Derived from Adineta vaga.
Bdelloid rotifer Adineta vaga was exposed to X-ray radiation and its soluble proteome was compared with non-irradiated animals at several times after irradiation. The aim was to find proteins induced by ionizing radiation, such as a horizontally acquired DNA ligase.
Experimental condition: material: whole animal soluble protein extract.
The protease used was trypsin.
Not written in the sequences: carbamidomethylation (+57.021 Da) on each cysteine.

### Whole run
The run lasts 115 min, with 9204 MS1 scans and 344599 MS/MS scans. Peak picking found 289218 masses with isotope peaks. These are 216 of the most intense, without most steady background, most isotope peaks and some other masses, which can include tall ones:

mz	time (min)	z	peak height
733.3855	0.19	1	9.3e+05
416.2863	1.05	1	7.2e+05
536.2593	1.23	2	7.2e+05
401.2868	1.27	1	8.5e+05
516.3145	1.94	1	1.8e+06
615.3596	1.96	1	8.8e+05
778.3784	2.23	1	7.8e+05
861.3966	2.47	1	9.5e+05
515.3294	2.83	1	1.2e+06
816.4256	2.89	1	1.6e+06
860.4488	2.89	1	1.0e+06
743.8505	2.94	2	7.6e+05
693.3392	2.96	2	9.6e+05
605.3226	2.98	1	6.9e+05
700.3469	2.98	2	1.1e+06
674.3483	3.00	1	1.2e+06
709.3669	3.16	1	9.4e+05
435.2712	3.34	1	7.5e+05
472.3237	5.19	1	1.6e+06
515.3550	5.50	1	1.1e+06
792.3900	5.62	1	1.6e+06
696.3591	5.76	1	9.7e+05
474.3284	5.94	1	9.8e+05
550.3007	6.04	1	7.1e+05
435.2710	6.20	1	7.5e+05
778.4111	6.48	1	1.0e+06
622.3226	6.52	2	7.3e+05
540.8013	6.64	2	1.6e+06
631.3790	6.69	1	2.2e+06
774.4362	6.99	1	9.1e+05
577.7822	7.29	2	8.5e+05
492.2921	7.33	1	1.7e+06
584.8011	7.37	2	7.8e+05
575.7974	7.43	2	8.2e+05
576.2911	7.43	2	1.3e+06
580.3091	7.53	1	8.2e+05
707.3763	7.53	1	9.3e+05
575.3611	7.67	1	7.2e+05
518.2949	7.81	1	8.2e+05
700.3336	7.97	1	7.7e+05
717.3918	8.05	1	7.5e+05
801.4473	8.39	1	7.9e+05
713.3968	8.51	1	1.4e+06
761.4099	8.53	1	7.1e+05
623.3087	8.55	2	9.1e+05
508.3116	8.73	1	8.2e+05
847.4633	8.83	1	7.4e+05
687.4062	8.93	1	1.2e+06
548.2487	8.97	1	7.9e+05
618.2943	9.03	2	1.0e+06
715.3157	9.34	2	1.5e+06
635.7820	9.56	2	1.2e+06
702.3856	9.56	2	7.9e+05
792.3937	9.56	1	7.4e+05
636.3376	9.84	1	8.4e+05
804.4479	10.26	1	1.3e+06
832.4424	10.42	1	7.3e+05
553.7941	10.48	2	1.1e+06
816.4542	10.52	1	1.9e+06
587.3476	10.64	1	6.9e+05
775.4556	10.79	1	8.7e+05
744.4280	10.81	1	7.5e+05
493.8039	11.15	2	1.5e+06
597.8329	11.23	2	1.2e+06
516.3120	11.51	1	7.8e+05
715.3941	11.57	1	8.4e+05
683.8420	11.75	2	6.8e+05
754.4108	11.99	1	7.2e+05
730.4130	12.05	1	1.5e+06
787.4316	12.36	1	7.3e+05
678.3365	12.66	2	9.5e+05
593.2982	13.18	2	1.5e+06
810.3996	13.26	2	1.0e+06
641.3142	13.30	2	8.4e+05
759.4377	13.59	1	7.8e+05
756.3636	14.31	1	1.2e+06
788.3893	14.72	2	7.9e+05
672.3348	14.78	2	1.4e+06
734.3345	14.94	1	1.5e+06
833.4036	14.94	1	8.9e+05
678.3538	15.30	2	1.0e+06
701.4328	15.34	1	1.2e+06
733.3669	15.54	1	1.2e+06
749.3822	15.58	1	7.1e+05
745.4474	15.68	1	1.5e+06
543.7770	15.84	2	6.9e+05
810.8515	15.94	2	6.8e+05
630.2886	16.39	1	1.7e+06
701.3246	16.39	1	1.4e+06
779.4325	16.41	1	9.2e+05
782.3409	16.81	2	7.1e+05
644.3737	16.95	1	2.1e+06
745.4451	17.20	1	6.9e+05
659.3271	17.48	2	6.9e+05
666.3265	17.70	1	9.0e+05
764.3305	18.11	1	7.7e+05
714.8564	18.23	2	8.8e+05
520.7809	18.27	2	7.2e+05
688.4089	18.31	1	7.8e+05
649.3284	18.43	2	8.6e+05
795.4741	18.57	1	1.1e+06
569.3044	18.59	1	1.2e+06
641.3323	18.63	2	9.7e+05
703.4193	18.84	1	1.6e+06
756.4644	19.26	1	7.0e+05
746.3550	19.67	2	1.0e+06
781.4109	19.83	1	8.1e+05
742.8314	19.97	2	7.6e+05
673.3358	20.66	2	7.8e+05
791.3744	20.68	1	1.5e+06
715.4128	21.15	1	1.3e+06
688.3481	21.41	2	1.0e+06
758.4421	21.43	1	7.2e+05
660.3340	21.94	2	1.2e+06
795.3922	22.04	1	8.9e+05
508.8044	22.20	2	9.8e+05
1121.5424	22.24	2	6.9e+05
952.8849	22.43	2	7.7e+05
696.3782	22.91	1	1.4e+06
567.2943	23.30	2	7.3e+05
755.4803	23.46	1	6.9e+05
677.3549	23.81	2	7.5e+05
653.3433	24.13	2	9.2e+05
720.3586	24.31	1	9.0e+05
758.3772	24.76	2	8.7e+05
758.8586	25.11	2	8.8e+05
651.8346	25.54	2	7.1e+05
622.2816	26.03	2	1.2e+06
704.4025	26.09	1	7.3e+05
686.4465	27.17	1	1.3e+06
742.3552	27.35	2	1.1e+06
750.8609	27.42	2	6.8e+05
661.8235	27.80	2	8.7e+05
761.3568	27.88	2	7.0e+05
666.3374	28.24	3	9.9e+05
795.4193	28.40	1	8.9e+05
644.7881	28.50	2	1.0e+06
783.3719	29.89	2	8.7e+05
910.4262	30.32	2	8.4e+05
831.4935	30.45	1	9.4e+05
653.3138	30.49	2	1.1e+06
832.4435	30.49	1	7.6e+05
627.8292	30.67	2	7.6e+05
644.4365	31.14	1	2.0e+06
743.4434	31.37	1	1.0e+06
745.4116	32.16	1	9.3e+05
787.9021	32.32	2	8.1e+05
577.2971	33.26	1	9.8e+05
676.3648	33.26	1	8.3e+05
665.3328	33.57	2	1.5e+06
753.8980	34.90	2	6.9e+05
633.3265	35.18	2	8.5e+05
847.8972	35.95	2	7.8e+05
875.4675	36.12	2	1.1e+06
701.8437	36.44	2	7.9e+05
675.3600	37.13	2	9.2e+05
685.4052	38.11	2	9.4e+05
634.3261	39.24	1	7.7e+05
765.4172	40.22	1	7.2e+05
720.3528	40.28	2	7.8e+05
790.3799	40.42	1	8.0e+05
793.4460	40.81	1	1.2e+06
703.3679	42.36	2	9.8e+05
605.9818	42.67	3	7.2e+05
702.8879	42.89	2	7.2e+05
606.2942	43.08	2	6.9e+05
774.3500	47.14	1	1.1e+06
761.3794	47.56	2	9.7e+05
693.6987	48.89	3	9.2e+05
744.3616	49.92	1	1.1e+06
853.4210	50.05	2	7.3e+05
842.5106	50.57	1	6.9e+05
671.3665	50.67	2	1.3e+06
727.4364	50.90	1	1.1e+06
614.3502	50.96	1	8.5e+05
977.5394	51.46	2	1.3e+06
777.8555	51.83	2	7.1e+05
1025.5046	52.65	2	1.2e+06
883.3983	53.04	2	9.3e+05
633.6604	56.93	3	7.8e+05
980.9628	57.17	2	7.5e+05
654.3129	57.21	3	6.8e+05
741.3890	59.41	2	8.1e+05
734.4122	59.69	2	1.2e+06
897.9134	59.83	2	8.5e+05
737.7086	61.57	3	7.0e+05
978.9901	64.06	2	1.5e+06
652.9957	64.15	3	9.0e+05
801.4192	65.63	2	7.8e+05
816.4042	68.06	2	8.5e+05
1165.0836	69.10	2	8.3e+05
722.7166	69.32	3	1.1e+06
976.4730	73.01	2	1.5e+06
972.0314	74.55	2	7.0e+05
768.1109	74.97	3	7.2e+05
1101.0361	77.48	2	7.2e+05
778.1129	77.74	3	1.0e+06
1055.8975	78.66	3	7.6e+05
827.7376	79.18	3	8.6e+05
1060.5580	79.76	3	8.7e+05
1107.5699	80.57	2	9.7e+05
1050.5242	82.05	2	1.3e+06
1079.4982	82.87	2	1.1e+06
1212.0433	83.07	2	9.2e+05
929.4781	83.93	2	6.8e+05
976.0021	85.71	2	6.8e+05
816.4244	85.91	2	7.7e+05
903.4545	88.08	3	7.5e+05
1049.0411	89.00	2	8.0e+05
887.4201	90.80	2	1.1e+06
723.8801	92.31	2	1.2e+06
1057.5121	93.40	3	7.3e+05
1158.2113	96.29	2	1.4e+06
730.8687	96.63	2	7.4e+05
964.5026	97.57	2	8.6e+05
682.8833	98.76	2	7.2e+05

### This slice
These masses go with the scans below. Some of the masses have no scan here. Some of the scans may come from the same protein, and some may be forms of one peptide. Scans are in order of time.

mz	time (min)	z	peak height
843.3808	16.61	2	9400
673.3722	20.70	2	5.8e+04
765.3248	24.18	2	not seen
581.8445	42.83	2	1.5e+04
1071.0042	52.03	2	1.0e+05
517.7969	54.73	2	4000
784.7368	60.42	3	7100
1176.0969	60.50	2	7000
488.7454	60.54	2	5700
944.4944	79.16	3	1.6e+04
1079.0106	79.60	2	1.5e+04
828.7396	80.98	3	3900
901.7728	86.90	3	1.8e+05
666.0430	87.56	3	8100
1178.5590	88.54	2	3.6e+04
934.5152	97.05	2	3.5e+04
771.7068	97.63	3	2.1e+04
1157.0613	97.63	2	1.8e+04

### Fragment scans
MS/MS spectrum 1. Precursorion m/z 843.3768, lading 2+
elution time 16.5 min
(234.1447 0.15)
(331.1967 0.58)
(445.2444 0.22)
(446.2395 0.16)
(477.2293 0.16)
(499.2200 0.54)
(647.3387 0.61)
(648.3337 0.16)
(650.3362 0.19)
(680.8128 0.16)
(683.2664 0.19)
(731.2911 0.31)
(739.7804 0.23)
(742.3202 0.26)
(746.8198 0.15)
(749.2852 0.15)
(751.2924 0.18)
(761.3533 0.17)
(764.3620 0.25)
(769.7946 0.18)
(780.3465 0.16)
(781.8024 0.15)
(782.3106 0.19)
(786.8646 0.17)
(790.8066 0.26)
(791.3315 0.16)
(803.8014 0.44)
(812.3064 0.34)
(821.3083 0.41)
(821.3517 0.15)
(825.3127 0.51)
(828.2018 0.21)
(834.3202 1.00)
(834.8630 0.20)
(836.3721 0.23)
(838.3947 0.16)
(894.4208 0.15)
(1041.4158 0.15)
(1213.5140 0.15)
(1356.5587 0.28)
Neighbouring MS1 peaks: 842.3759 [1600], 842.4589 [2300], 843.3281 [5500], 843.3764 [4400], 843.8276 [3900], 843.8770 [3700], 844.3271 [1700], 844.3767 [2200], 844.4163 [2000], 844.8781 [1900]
What it could be:
1. REEYSVCDTTNPSK (prob. 0.75)
Interpreted peaks: y6 at 647.3387; y3 at 331.1967; b6 at 764.3620; y4 at 445.2444; parent-NH3²⁺ at 834.8630; y2 at 234.1447

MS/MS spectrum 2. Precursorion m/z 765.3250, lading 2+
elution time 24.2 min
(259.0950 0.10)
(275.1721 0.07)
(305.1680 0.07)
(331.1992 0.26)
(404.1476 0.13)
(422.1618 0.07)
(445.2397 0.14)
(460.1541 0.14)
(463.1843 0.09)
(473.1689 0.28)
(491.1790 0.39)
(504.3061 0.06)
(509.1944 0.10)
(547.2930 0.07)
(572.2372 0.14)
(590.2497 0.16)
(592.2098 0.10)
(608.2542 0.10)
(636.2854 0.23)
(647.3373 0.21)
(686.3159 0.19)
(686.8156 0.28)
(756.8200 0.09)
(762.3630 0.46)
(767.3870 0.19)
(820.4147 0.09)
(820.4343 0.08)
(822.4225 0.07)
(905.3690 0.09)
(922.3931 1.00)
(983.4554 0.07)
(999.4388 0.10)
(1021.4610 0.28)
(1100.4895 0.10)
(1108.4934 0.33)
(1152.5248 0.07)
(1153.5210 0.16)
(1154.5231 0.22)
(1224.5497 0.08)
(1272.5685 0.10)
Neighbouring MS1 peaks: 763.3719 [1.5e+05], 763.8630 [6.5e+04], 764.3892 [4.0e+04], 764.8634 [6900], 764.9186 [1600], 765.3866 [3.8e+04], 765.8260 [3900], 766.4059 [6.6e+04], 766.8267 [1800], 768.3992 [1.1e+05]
What it could be:
1. EEYSVCDTTNPSK (prob. 0.99)
Interpreted peaks: y8 at 922.3931; y7 at 762.3630; b4-H2O at 491.1790; y10 at 1108.4934; y9 at 1021.4610; y3 at 331.1992; y11²⁺ at 636.2854; y6 at 647.3373; b5-H2O at 590.2497; y4 at 445.2397; b3-H2O at 404.1476; b4 at 509.1944; b2 at 259.0950; b5 at 608.2542; y8-NH3 at 905.3690; parent-NH3²⁺ at 756.8200; b3 at 422.1618

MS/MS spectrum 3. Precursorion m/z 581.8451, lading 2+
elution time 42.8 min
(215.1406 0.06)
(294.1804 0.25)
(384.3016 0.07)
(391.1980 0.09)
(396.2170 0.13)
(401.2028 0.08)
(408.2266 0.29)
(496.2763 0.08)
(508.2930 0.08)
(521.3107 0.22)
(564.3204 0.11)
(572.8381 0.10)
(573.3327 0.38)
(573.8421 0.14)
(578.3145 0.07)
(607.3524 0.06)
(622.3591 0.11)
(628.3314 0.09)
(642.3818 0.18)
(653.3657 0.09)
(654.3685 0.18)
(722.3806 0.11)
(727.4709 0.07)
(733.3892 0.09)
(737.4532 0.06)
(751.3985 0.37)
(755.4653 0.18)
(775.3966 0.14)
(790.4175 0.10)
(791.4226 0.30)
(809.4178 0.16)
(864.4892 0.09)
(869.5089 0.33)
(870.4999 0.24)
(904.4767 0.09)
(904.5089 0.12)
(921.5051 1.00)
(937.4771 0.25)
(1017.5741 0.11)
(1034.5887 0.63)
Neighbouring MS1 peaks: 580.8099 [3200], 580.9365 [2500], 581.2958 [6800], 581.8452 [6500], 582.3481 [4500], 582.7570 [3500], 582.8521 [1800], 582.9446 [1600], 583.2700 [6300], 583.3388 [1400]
What it could be:
1. KIGIETINFK (prob. 0.99)
Interpreted peaks: y8 at 921.5051; y9 at 1034.5887; parent-NH3²⁺ at 573.3327; y6 at 751.3985; b8 at 869.5089; y3 at 408.2266; y2 at 294.1804; y4 at 521.3107; b6 at 642.3818; b7 at 755.4653; y9-NH3 at 1017.5741; y5 at 622.3591; parent-H2O²⁺ at 572.8381; y3-NH3 at 391.1980; y6-H2O at 733.3892; y8-NH3 at 904.4767; y7 at 864.4892; internal GIET at 401.2028; a7 at 727.4709; internal TI at 215.1406; b7-H2O at 737.4532

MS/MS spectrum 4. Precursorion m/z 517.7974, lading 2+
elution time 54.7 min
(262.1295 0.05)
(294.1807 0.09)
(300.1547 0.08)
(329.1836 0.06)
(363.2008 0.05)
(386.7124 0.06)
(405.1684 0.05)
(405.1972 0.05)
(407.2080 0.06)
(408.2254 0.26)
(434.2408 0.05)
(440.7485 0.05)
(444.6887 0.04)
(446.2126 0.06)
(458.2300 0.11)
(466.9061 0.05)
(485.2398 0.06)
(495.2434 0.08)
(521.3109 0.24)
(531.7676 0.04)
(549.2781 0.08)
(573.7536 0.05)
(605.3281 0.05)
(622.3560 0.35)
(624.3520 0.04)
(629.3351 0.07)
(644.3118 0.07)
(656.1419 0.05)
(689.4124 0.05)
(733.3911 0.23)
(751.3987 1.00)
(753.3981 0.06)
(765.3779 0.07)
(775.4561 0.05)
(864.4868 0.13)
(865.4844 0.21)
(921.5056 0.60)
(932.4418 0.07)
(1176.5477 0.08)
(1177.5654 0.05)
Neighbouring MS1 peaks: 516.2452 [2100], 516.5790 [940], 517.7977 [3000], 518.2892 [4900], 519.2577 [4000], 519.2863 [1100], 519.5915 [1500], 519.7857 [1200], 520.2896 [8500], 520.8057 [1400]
What it could be:
1. LGIETINFK (prob. 0.65)
2. IGIETINFK (prob. 0.35)
Mass alone cannot separate the I and L versions.
Interpreted peaks (top candidate): y6 at 751.3987; y8 at 921.5056; y5 at 622.3560; y3 at 408.2254; y4 at 521.3109; y6-H2O at 733.3911; y7 at 864.4868; y2 at 294.1807; internal GIE at 300.1547; internal TIN at 329.1836; y5-NH3 at 605.3281

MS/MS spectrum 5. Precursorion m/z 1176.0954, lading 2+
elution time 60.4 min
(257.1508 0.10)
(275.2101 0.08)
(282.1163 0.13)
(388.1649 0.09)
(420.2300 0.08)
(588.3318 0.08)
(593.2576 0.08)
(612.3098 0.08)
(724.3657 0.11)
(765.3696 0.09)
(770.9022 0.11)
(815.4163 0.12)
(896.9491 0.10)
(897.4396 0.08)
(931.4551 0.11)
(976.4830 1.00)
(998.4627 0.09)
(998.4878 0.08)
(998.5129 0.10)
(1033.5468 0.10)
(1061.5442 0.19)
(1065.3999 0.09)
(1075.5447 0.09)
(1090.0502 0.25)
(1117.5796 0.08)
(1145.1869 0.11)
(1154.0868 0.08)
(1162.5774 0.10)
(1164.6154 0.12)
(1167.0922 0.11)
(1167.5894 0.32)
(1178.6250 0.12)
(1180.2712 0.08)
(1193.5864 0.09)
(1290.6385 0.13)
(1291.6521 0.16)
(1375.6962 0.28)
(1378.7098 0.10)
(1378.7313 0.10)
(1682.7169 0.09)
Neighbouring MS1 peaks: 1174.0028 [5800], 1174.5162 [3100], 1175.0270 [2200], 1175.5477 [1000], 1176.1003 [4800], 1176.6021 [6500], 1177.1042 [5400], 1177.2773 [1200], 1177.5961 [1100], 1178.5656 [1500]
What it could be:
1. TAALFGYSHLTGGVPGGQAEYVR (prob. 0.90)
Interpreted peaks: y9 at 976.4830; parent-NH3²⁺ at 1167.5894; b14 at 1375.6962; y21²⁺ at 1090.0502; b10 at 1061.5442; y13 M+1 at 1291.6521; y13 at 1290.6385; y15²⁺ at 770.9022; parent-H2O²⁺ at 1167.0922; b7 at 724.3657; b11 at 1162.5774; a10 at 1033.5468; y10 at 1075.5447; y3-NH3 at 420.2300

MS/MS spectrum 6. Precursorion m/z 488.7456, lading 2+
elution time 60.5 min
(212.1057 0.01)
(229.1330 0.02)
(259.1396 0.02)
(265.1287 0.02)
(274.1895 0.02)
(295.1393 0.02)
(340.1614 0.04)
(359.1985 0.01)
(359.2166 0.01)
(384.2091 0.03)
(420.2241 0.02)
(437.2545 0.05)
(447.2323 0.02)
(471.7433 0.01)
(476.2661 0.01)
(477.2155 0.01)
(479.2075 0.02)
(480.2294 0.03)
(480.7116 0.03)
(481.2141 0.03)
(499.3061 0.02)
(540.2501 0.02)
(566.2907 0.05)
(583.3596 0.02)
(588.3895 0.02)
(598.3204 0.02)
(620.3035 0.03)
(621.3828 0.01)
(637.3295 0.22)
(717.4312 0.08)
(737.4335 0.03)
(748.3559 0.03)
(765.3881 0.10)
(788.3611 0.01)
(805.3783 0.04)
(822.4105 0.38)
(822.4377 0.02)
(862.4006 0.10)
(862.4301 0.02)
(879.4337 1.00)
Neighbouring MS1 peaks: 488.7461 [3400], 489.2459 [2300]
What it could be:
1. PGGQAEYVR (prob. 0.99)
Interpreted peaks: y8 at 879.4337; y7 at 822.4105; y5 at 637.3295; y8-NH3 at 862.4006; y6 at 765.3881; y4 at 566.2907; y3 at 437.2545; y7-NH3 at 805.3783; b4 at 340.1614; parent-NH3²⁺ at 480.2294; y6-NH3 at 748.3559; y5-NH3 at 620.3035; y3-NH3 at 420.2241; b6 at 540.2501; y2 at 274.1895; b3 at 212.1057

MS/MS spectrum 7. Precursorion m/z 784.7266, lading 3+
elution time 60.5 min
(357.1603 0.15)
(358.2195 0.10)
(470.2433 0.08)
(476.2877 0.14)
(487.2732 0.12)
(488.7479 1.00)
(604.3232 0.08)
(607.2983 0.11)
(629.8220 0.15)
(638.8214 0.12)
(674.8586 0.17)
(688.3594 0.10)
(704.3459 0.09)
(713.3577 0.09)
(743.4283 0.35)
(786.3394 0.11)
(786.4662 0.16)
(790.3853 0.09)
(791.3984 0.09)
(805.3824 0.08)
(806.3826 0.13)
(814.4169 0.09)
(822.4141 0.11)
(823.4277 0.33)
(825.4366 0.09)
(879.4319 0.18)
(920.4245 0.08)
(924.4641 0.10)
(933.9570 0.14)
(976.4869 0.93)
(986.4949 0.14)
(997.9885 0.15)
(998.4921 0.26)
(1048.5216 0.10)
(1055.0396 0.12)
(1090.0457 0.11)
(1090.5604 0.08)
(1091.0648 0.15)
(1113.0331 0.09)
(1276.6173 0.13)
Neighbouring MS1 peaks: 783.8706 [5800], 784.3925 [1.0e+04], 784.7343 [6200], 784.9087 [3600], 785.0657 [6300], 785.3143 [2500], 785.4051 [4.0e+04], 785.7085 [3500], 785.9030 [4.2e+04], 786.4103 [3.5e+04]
What it could be:
1. TAALFGYSHLTGGVPGGQAEYVR at M+1 (prob. 0.90)
Interpreted peaks: y9²⁺ at 488.7479; y9 at 976.4869; y19²⁺ M+1 at 998.4921; y8 at 879.4319; b13-H2O²⁺ at 629.8220; y19²⁺ at 997.9885; b13 at 1276.6173; y7-NH3 M+1 at 806.3826; b13²⁺ at 638.8214; y21²⁺ at 1090.0457; y7 at 822.4141; b14²⁺ at 688.3594; y18²⁺ at 924.4641; y16²⁺ at 814.4169; y7-NH3 at 805.3824

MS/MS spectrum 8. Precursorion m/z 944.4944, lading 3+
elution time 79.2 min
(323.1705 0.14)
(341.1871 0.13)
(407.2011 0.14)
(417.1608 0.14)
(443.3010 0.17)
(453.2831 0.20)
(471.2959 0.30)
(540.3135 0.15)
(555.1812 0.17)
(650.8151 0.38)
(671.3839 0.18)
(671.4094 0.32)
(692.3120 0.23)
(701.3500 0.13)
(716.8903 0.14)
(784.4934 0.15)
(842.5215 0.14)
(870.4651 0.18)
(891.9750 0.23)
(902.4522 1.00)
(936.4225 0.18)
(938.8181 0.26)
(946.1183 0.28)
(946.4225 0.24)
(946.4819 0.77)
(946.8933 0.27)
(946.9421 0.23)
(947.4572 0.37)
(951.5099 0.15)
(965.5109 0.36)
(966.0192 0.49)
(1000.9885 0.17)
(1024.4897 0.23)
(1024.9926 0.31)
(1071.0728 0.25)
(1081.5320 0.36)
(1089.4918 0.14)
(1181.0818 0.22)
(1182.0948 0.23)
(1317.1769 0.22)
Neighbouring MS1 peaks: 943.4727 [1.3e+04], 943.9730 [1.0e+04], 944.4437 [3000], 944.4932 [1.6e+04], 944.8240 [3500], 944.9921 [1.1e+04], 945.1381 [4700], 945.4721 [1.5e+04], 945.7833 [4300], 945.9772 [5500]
What it could be:
1. KAGTISIIGVYNNTVNHFPIGPMMEK (prob. 0.90)
Interpreted peaks: y8 at 902.4522; b18²⁺ M+1 at 966.0192; y11²⁺ at 650.8151; b18²⁺ at 965.5109; b7 at 671.4094; y18²⁺ M+1 at 1024.9926; b5 at 471.2959; parent-NH3³⁺ at 938.8181; y6 at 692.3120; b17²⁺ at 891.9750; y18²⁺ at 1024.4897; y21²⁺ at 1181.0818; b5-H2O at 453.2831; a5 at 443.3010; b8 at 784.4934; b6-H2O at 540.3135; b14²⁺ at 716.8903; y3 at 407.2011; internal GPMM at 417.1608; b4-NH3 at 341.1871

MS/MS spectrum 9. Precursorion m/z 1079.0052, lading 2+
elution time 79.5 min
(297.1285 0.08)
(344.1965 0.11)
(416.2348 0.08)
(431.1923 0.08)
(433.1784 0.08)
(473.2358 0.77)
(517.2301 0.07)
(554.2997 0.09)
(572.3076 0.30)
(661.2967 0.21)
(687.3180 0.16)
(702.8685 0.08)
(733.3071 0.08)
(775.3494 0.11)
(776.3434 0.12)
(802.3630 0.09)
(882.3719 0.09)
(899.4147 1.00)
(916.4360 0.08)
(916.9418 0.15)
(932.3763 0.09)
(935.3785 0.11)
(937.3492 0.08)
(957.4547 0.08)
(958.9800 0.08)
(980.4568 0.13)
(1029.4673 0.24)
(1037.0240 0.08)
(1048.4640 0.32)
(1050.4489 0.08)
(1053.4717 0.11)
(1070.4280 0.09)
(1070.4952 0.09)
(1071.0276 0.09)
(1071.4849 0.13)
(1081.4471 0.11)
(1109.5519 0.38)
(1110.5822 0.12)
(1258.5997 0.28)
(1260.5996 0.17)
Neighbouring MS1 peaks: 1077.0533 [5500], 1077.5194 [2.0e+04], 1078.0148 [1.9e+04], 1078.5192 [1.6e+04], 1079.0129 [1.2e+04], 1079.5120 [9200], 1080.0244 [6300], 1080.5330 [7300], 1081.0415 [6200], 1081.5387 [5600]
What it could be:
1. VPFADMNCLPIPDDVPDNK (prob. 0.99)
Interpreted peaks: y8 at 899.4147; y4 at 473.2358; y10 at 1109.5519; b9 at 1048.4640; y5 at 572.3076; b11 at 1258.5997; y18²⁺ at 1029.4673; b6 at 661.2967; b8 at 935.3785; b3 at 344.1965; b7 at 775.3494; y5-H2O at 554.2997; y7 at 802.3630; parent-NH3²⁺ at 1070.4952; y8-NH3 at 882.3719; internal PFAD at 431.1923

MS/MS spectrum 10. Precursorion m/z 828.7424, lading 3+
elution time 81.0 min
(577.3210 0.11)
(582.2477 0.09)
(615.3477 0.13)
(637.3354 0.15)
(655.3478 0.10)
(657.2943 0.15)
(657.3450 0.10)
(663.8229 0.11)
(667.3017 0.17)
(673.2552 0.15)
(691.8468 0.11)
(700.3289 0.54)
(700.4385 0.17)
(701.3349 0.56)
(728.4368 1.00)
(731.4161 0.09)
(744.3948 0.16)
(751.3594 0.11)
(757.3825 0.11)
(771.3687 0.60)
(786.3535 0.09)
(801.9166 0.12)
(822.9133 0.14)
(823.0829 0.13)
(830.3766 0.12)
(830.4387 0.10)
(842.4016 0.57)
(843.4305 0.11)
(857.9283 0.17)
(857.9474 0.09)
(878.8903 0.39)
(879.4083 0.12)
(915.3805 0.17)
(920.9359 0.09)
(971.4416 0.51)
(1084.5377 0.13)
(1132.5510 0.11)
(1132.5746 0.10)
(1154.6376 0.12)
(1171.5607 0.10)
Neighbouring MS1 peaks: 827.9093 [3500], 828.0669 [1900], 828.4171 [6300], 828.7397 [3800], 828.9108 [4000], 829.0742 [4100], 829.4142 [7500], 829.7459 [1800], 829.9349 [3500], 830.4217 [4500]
What it could be:
1. KLLE[Methyl]MVPGGVDCSLEAAGFDYAK (prob. 0.25)
2. K[Methyl]LLEMVPGGVDCSLEAAGFDYAK (prob. 0.10)
The site of the modification is ambiguous.
Interpreted peaks (top candidate): b6 at 728.4368; y7 at 771.3687; y8 at 842.4016; y6 at 700.3289; y9 at 971.4416; y17²⁺ at 878.8903; a6 at 700.4385; y12-H2O²⁺ at 657.2943; y10 at 1084.5377; parent-NH3³⁺ at 823.0829; y16²⁺ at 830.3766; b13-H2O²⁺ at 691.8468; b14²⁺ at 757.3825; b11²⁺ at 577.3210; y11 at 1171.5607; b12²⁺ at 657.3450

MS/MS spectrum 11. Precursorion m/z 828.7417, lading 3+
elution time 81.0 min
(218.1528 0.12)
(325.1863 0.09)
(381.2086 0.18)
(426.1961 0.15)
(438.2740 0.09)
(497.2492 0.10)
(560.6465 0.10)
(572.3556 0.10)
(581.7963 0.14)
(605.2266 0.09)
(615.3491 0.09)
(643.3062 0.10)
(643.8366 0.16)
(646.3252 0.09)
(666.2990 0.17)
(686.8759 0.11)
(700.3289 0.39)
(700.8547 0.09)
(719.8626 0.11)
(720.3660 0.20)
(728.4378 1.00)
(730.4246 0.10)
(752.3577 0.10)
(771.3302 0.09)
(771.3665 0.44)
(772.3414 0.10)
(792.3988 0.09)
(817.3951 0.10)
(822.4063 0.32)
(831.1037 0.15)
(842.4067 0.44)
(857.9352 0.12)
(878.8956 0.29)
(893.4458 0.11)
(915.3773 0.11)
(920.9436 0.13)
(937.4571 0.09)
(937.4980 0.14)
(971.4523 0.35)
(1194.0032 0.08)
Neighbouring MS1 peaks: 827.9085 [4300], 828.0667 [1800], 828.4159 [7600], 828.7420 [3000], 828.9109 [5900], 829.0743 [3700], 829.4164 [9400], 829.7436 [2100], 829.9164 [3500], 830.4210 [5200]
What it could be:
1. KLLE[Methyl]MVPGGVDCSLEAAGFDYAK (prob. 0.25)
2. K[Methyl]LLEMVPGGVDCSLEAAGFDYAK (prob. 0.10)
The site of the modification is ambiguous.
Interpreted peaks (top candidate): b6 at 728.4378; y8 at 842.4067; y7 at 771.3665; y6 at 700.3289; y9 at 971.4523; y17²⁺ at 878.8956; y3 at 381.2086; y12²⁺ at 666.2990; internal PGGVD at 426.1961; y2 at 218.1528; y5 at 643.3062; b13²⁺ at 700.8547

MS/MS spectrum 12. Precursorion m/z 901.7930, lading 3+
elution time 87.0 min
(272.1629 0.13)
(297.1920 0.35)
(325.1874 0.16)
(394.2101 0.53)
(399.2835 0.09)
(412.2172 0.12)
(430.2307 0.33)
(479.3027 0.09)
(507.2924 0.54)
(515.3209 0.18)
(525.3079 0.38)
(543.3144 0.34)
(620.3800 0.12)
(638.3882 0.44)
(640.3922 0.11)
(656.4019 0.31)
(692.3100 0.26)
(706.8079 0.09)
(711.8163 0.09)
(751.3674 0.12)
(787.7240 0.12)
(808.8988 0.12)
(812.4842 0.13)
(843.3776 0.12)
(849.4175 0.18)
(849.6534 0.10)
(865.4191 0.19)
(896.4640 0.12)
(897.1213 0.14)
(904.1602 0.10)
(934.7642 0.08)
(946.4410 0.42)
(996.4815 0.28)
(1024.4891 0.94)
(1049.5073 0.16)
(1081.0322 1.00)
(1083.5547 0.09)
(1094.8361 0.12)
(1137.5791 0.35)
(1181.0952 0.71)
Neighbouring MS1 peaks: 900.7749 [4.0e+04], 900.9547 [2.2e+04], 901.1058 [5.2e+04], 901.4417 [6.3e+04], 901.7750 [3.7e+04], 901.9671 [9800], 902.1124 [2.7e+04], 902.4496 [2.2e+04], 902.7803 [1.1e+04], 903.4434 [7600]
Against scan 8, the neutral mass is about 128.10 Da lighter. Shared peaks include that scan's y6, y18²⁺ and y21²⁺. Shifted by that mass: scan 8's b7 to 543.3144 (b6 here), b8 to 656.4019 (b7 here).
What it could be:
1. AGTISIIGVYNNTVNHFPIGPMMEK (prob. 0.90)
Interpreted peaks: y19²⁺ at 1081.0322; y18²⁺ at 1024.4891; y21²⁺ at 1181.0952; b7-H2O at 638.3882; y16²⁺ at 946.4410; b6-H2O at 525.3079; y20²⁺ at 1137.5791; b6 at 543.3144; b5 at 430.2307; b7 at 656.4019; y6 at 692.3100; a6 at 515.3209; y9 at 1049.5073; b4-H2O at 325.1874; b9 at 812.4842; internal GTI at 272.1629; b5-H2O at 412.2172; b21²⁺ at 1083.5547

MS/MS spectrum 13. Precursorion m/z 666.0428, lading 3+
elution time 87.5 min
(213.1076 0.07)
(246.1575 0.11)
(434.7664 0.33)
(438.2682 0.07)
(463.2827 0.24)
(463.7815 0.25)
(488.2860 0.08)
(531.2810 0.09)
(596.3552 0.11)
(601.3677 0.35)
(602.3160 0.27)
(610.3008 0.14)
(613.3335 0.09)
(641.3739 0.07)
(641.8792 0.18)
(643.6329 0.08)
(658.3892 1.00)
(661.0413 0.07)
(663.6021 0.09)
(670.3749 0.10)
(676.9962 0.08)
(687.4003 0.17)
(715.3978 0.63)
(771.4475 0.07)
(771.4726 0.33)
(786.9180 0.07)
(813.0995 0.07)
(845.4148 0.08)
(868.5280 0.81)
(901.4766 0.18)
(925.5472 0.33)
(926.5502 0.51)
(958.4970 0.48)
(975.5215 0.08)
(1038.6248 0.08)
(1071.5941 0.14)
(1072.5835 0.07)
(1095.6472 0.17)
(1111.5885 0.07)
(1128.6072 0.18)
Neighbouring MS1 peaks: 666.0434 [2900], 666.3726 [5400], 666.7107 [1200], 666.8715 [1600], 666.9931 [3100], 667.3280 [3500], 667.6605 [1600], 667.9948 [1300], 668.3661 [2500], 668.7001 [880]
What it could be:
1. KDSTVAIWGLGPIGLLEAR (prob. 0.99)
Interpreted peaks: y6 at 658.3892; y8 at 868.5280; b7 at 715.3978; b9 at 958.4970; y5 at 601.3677; y9 at 925.5472; y7 at 771.4726; y8²⁺ at 434.7664; b6 at 602.3160; y9²⁺ M+1 at 463.7815; y9²⁺ at 463.2827; b11 at 1128.6072; b8 at 901.4766; a7 at 687.4003; y11 at 1095.6472; b10 at 1071.5941; y2 at 246.1575; b12²⁺ at 613.3335; b5 at 531.2810; y4 at 488.2860; y10 at 1038.6248; y12²⁺ at 641.3739; b11-NH3 at 1111.5885

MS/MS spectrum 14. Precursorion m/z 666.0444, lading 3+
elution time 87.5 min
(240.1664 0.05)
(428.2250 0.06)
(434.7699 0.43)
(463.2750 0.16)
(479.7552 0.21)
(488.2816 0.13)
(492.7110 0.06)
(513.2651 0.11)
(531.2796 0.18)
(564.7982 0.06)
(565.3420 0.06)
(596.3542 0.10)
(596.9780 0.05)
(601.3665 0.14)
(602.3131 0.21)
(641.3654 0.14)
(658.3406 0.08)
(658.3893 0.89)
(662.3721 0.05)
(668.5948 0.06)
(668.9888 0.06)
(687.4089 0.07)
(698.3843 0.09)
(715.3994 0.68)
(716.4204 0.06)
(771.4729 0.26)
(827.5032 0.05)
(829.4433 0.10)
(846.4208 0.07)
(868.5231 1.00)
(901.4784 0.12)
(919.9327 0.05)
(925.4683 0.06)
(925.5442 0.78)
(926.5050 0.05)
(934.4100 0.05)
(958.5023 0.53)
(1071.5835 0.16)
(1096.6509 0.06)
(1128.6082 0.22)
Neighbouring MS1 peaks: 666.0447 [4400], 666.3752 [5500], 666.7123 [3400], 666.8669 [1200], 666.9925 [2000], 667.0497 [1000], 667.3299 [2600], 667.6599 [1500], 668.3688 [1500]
The same precursor as scan 13 and at about the same time. The peaks in common include that scan's y5, y6, y7, y8, y8²⁺, y9, y9²⁺ and y12²⁺.
What it could be:
1. KDSTVAIWGLGPIGLLEAR (prob. 0.99)
Interpreted peaks: y8 at 868.5231; y6 at 658.3893; y9 at 925.5442; b7 at 715.3994; b9 at 958.5023; y8²⁺ at 434.7699; y7 at 771.4729; b11 at 1128.6082; b9²⁺ at 479.7552; b6 at 602.3131; b5 at 531.2796; y9²⁺ at 463.2750; b10 at 1071.5835; y12²⁺ at 641.3654; y5 at 601.3665; y4 at 488.2816; b8 at 901.4784; b5-H2O at 513.2651; b14²⁺ at 698.3843; b11²⁺ at 564.7982

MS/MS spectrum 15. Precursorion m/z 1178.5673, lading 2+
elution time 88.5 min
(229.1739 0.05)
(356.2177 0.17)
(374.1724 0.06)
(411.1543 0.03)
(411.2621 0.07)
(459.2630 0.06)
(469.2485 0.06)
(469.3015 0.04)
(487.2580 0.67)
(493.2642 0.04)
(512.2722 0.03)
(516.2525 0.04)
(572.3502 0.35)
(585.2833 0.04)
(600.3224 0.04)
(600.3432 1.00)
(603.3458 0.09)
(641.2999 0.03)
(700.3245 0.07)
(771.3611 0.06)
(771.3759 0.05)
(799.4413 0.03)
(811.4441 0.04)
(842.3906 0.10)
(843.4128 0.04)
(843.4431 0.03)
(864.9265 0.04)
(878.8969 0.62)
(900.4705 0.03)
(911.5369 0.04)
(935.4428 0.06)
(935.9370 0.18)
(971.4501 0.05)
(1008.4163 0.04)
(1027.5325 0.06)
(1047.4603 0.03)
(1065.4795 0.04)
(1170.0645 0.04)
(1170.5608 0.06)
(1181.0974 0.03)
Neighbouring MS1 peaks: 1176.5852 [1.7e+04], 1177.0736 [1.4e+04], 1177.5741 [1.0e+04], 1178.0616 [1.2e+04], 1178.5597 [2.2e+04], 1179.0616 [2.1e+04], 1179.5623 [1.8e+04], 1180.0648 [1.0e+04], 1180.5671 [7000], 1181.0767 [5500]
What it could be: unknown

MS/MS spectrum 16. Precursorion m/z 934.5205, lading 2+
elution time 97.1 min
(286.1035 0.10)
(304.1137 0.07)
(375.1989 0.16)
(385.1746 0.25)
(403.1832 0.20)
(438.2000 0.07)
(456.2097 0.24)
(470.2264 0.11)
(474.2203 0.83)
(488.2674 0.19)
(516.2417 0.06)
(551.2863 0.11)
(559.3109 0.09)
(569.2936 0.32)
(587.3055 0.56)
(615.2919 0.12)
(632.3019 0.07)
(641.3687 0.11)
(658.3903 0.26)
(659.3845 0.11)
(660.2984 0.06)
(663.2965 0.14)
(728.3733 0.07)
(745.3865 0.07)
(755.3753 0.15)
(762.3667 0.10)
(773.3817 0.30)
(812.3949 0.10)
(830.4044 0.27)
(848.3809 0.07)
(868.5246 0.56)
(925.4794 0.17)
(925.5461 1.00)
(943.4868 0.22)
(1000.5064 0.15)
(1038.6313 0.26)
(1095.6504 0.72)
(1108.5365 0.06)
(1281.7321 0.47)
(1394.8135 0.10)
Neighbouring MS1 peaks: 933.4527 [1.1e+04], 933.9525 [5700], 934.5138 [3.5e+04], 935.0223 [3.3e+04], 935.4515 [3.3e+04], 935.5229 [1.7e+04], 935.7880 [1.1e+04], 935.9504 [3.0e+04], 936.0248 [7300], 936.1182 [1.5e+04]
Relative to scan 13, the neutral mass is about 128.08 Da lighter. Recurring here: that scan's y6, y8, y9, y10, y11 and y12²⁺. Moved by the same mass: that scan's b7 to 587.3055 (b6 here), b8 to 773.3817 (b7 here), b9 to 830.4044 (b8 here), b11 to 1000.5064 (b10 here).
What it could be:
1. DSTVAIWGLGPIGLLEAR (prob. 0.99)
Interpreted peaks: y9 at 925.5461; b5 at 474.2203; y11 at 1095.6504; b6 at 587.3055; y8 at 868.5246; y12 at 1281.7321; b6-H2O at 569.2936; b7 at 773.3817; b8 at 830.4044; y6 at 658.3903; y10 at 1038.6313; b4-H2O at 385.1746; b5-H2O at 456.2097; b9 at 943.4868; b4 at 403.1832; b9-H2O at 925.4794; y3 at 375.1989; b7-H2O at 755.3753; b10 at 1000.5064; y12²⁺ at 641.3687; y13 at 1394.8135; b3-H2O at 286.1035; b8-H2O at 812.3949; a6 at 559.3109; b3 at 304.1137; a7 at 745.3865

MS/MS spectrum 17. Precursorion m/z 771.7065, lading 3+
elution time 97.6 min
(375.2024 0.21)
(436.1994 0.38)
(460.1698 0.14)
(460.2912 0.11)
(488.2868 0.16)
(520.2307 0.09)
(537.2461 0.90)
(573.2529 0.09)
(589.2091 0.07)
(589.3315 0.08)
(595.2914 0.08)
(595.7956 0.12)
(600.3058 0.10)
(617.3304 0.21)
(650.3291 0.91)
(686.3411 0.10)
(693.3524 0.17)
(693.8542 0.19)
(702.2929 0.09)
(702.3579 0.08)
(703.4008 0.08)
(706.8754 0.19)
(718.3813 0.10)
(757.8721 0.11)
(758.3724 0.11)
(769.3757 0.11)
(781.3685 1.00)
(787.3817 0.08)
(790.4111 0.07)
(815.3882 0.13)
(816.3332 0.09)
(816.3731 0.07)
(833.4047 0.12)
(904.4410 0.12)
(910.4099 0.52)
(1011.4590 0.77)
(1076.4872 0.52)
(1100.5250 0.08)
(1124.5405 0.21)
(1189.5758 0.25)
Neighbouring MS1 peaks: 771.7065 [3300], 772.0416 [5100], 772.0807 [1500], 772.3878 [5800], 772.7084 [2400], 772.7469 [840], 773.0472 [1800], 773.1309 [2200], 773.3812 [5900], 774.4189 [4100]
What it could be:
1. FLNLETDAGDILTEMITCTR (prob. 0.99)
Interpreted peaks: y6 at 781.3685; y5 at 650.3291; y4 at 537.2461; y8 at 1011.4590; y7 at 910.4099; b10 at 1076.4872; y3 at 436.1994; b11 at 1189.5758; b5 at 617.3304; b3 at 375.2024; y9 at 1124.5405; b4 at 488.2868; b7-H2O at 815.3882; b7 at 833.4047; b8 at 904.4410; a4 at 460.2912; b6 at 718.3813; b5-NH3 at 600.3058; a5 at 589.3315; b7-NH3 at 816.3731

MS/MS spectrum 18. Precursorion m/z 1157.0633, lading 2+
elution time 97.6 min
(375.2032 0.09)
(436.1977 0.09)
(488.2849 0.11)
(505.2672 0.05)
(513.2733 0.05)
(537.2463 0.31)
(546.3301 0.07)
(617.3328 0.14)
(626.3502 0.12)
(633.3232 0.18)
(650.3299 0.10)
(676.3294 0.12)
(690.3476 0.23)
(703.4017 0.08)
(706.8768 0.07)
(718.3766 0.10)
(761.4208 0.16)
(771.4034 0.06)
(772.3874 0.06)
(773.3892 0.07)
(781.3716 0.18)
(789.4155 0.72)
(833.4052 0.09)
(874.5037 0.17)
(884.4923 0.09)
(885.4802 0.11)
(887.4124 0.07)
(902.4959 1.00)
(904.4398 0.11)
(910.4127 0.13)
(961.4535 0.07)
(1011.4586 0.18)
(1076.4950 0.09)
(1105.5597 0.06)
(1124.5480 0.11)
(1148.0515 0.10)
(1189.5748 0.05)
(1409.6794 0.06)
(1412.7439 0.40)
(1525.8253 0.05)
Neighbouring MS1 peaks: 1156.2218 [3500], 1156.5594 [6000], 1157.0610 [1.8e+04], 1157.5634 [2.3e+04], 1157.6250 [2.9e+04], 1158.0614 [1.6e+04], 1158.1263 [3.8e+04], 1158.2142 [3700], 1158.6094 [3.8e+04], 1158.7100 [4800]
The same neutral mass as scan 17, in a different charge state and at about the same time. The peaks in common include that scan's b11, y3, y4, y5, y6, y7, y8 and y9.
What it could be:
1. FLNLETDAGDILTEMITCTR (prob. 0.99)
Interpreted peaks: y4 at 537.2463; y8 at 1011.4586; y6 at 781.3716; b5 at 617.3328; y7 at 910.4127; b8 at 904.4398; y9 at 1124.5480; b4 at 488.2849; b6 at 718.3766; parent-H2O²⁺ at 1148.0515; y5 at 650.3299; b7 at 833.4052; b10 at 1076.4950; y3 at 436.1977; b3 at 375.2032; b8-NH3 at 887.4124; y12 at 1409.6794; b11 at 1189.5748
Apparently also in the isolation window: YIIDQGVIPPLCELLSVADAK (2+, m/z 1157.62): b4 at 505.2672; b5 at 633.3232; b6 at 690.3476; y7 at 703.4017; b7 at 789.4155; b8 at 902.4959; y10 at 1105.5597; y13 at 1412.7439; y14 at 1525.8253

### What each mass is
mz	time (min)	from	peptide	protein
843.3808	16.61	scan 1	REEYSVCDTTNPSK (uncertain)	Uncharacterized protein (A0A818H8Z4), if the peptide is right
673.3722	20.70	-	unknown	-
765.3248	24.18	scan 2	EEYSVCDTTNPSK	Uncharacterized protein (A0A818H8Z4)
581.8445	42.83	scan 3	KIGIETINFK	a variant or close relative of Uncharacterized protein (A0A818H8Z4)
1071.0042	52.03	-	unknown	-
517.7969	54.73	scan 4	LGIETINFK (I or L uncertain)	Uncharacterized protein (A0A818H8Z4)
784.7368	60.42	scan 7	TAALFGYSHLTGGVPGGQAEYVR at M+1	Uncharacterized protein (A0A818H8Z4)
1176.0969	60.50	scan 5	TAALFGYSHLTGGVPGGQAEYVR	Uncharacterized protein (A0A818H8Z4)
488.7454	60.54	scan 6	PGGQAEYVR	Uncharacterized protein (A0A818H8Z4)
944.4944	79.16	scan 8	KAGTISIIGVYNNTVNHFPIGPMMEK	Uncharacterized protein (A0A818H8Z4)
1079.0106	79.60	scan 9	VPFADMNCLPIPDDVPDNK	Uncharacterized protein (A0A818H8Z4)
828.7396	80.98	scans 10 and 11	KLLE[Methyl]MVPGGVDCSLEAAGFDYAK (only a guess)	Uncharacterized protein (A0A818H8Z4), if the peptide is right
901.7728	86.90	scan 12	AGTISIIGVYNNTVNHFPIGPMMEK	Uncharacterized protein (A0A818H8Z4)
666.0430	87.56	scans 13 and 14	KDSTVAIWGLGPIGLLEAR	Uncharacterized protein (A0A818H8Z4)
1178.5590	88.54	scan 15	unknown	-
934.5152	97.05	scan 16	DSTVAIWGLGPIGLLEAR	Uncharacterized protein (A0A818H8Z4)
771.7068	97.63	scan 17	FLNLETDAGDILTEMITCTR	Uncharacterized protein (A0A818H8Z4)
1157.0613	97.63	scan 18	FLNLETDAGDILTEMITCTR	Uncharacterized protein (A0A818H8Z4)

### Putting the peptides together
- Scans 2, 3, 4, 5, 6, 7, 8, 9, 12, 13, 14, 16, 17 and 18: 11 peptides of Uncharacterized protein (IZO911_LOCUS39892, A0A818H8Z4, Adineta steineri) or of its close relatives. Scans 1, 10 and 11 may belong here too.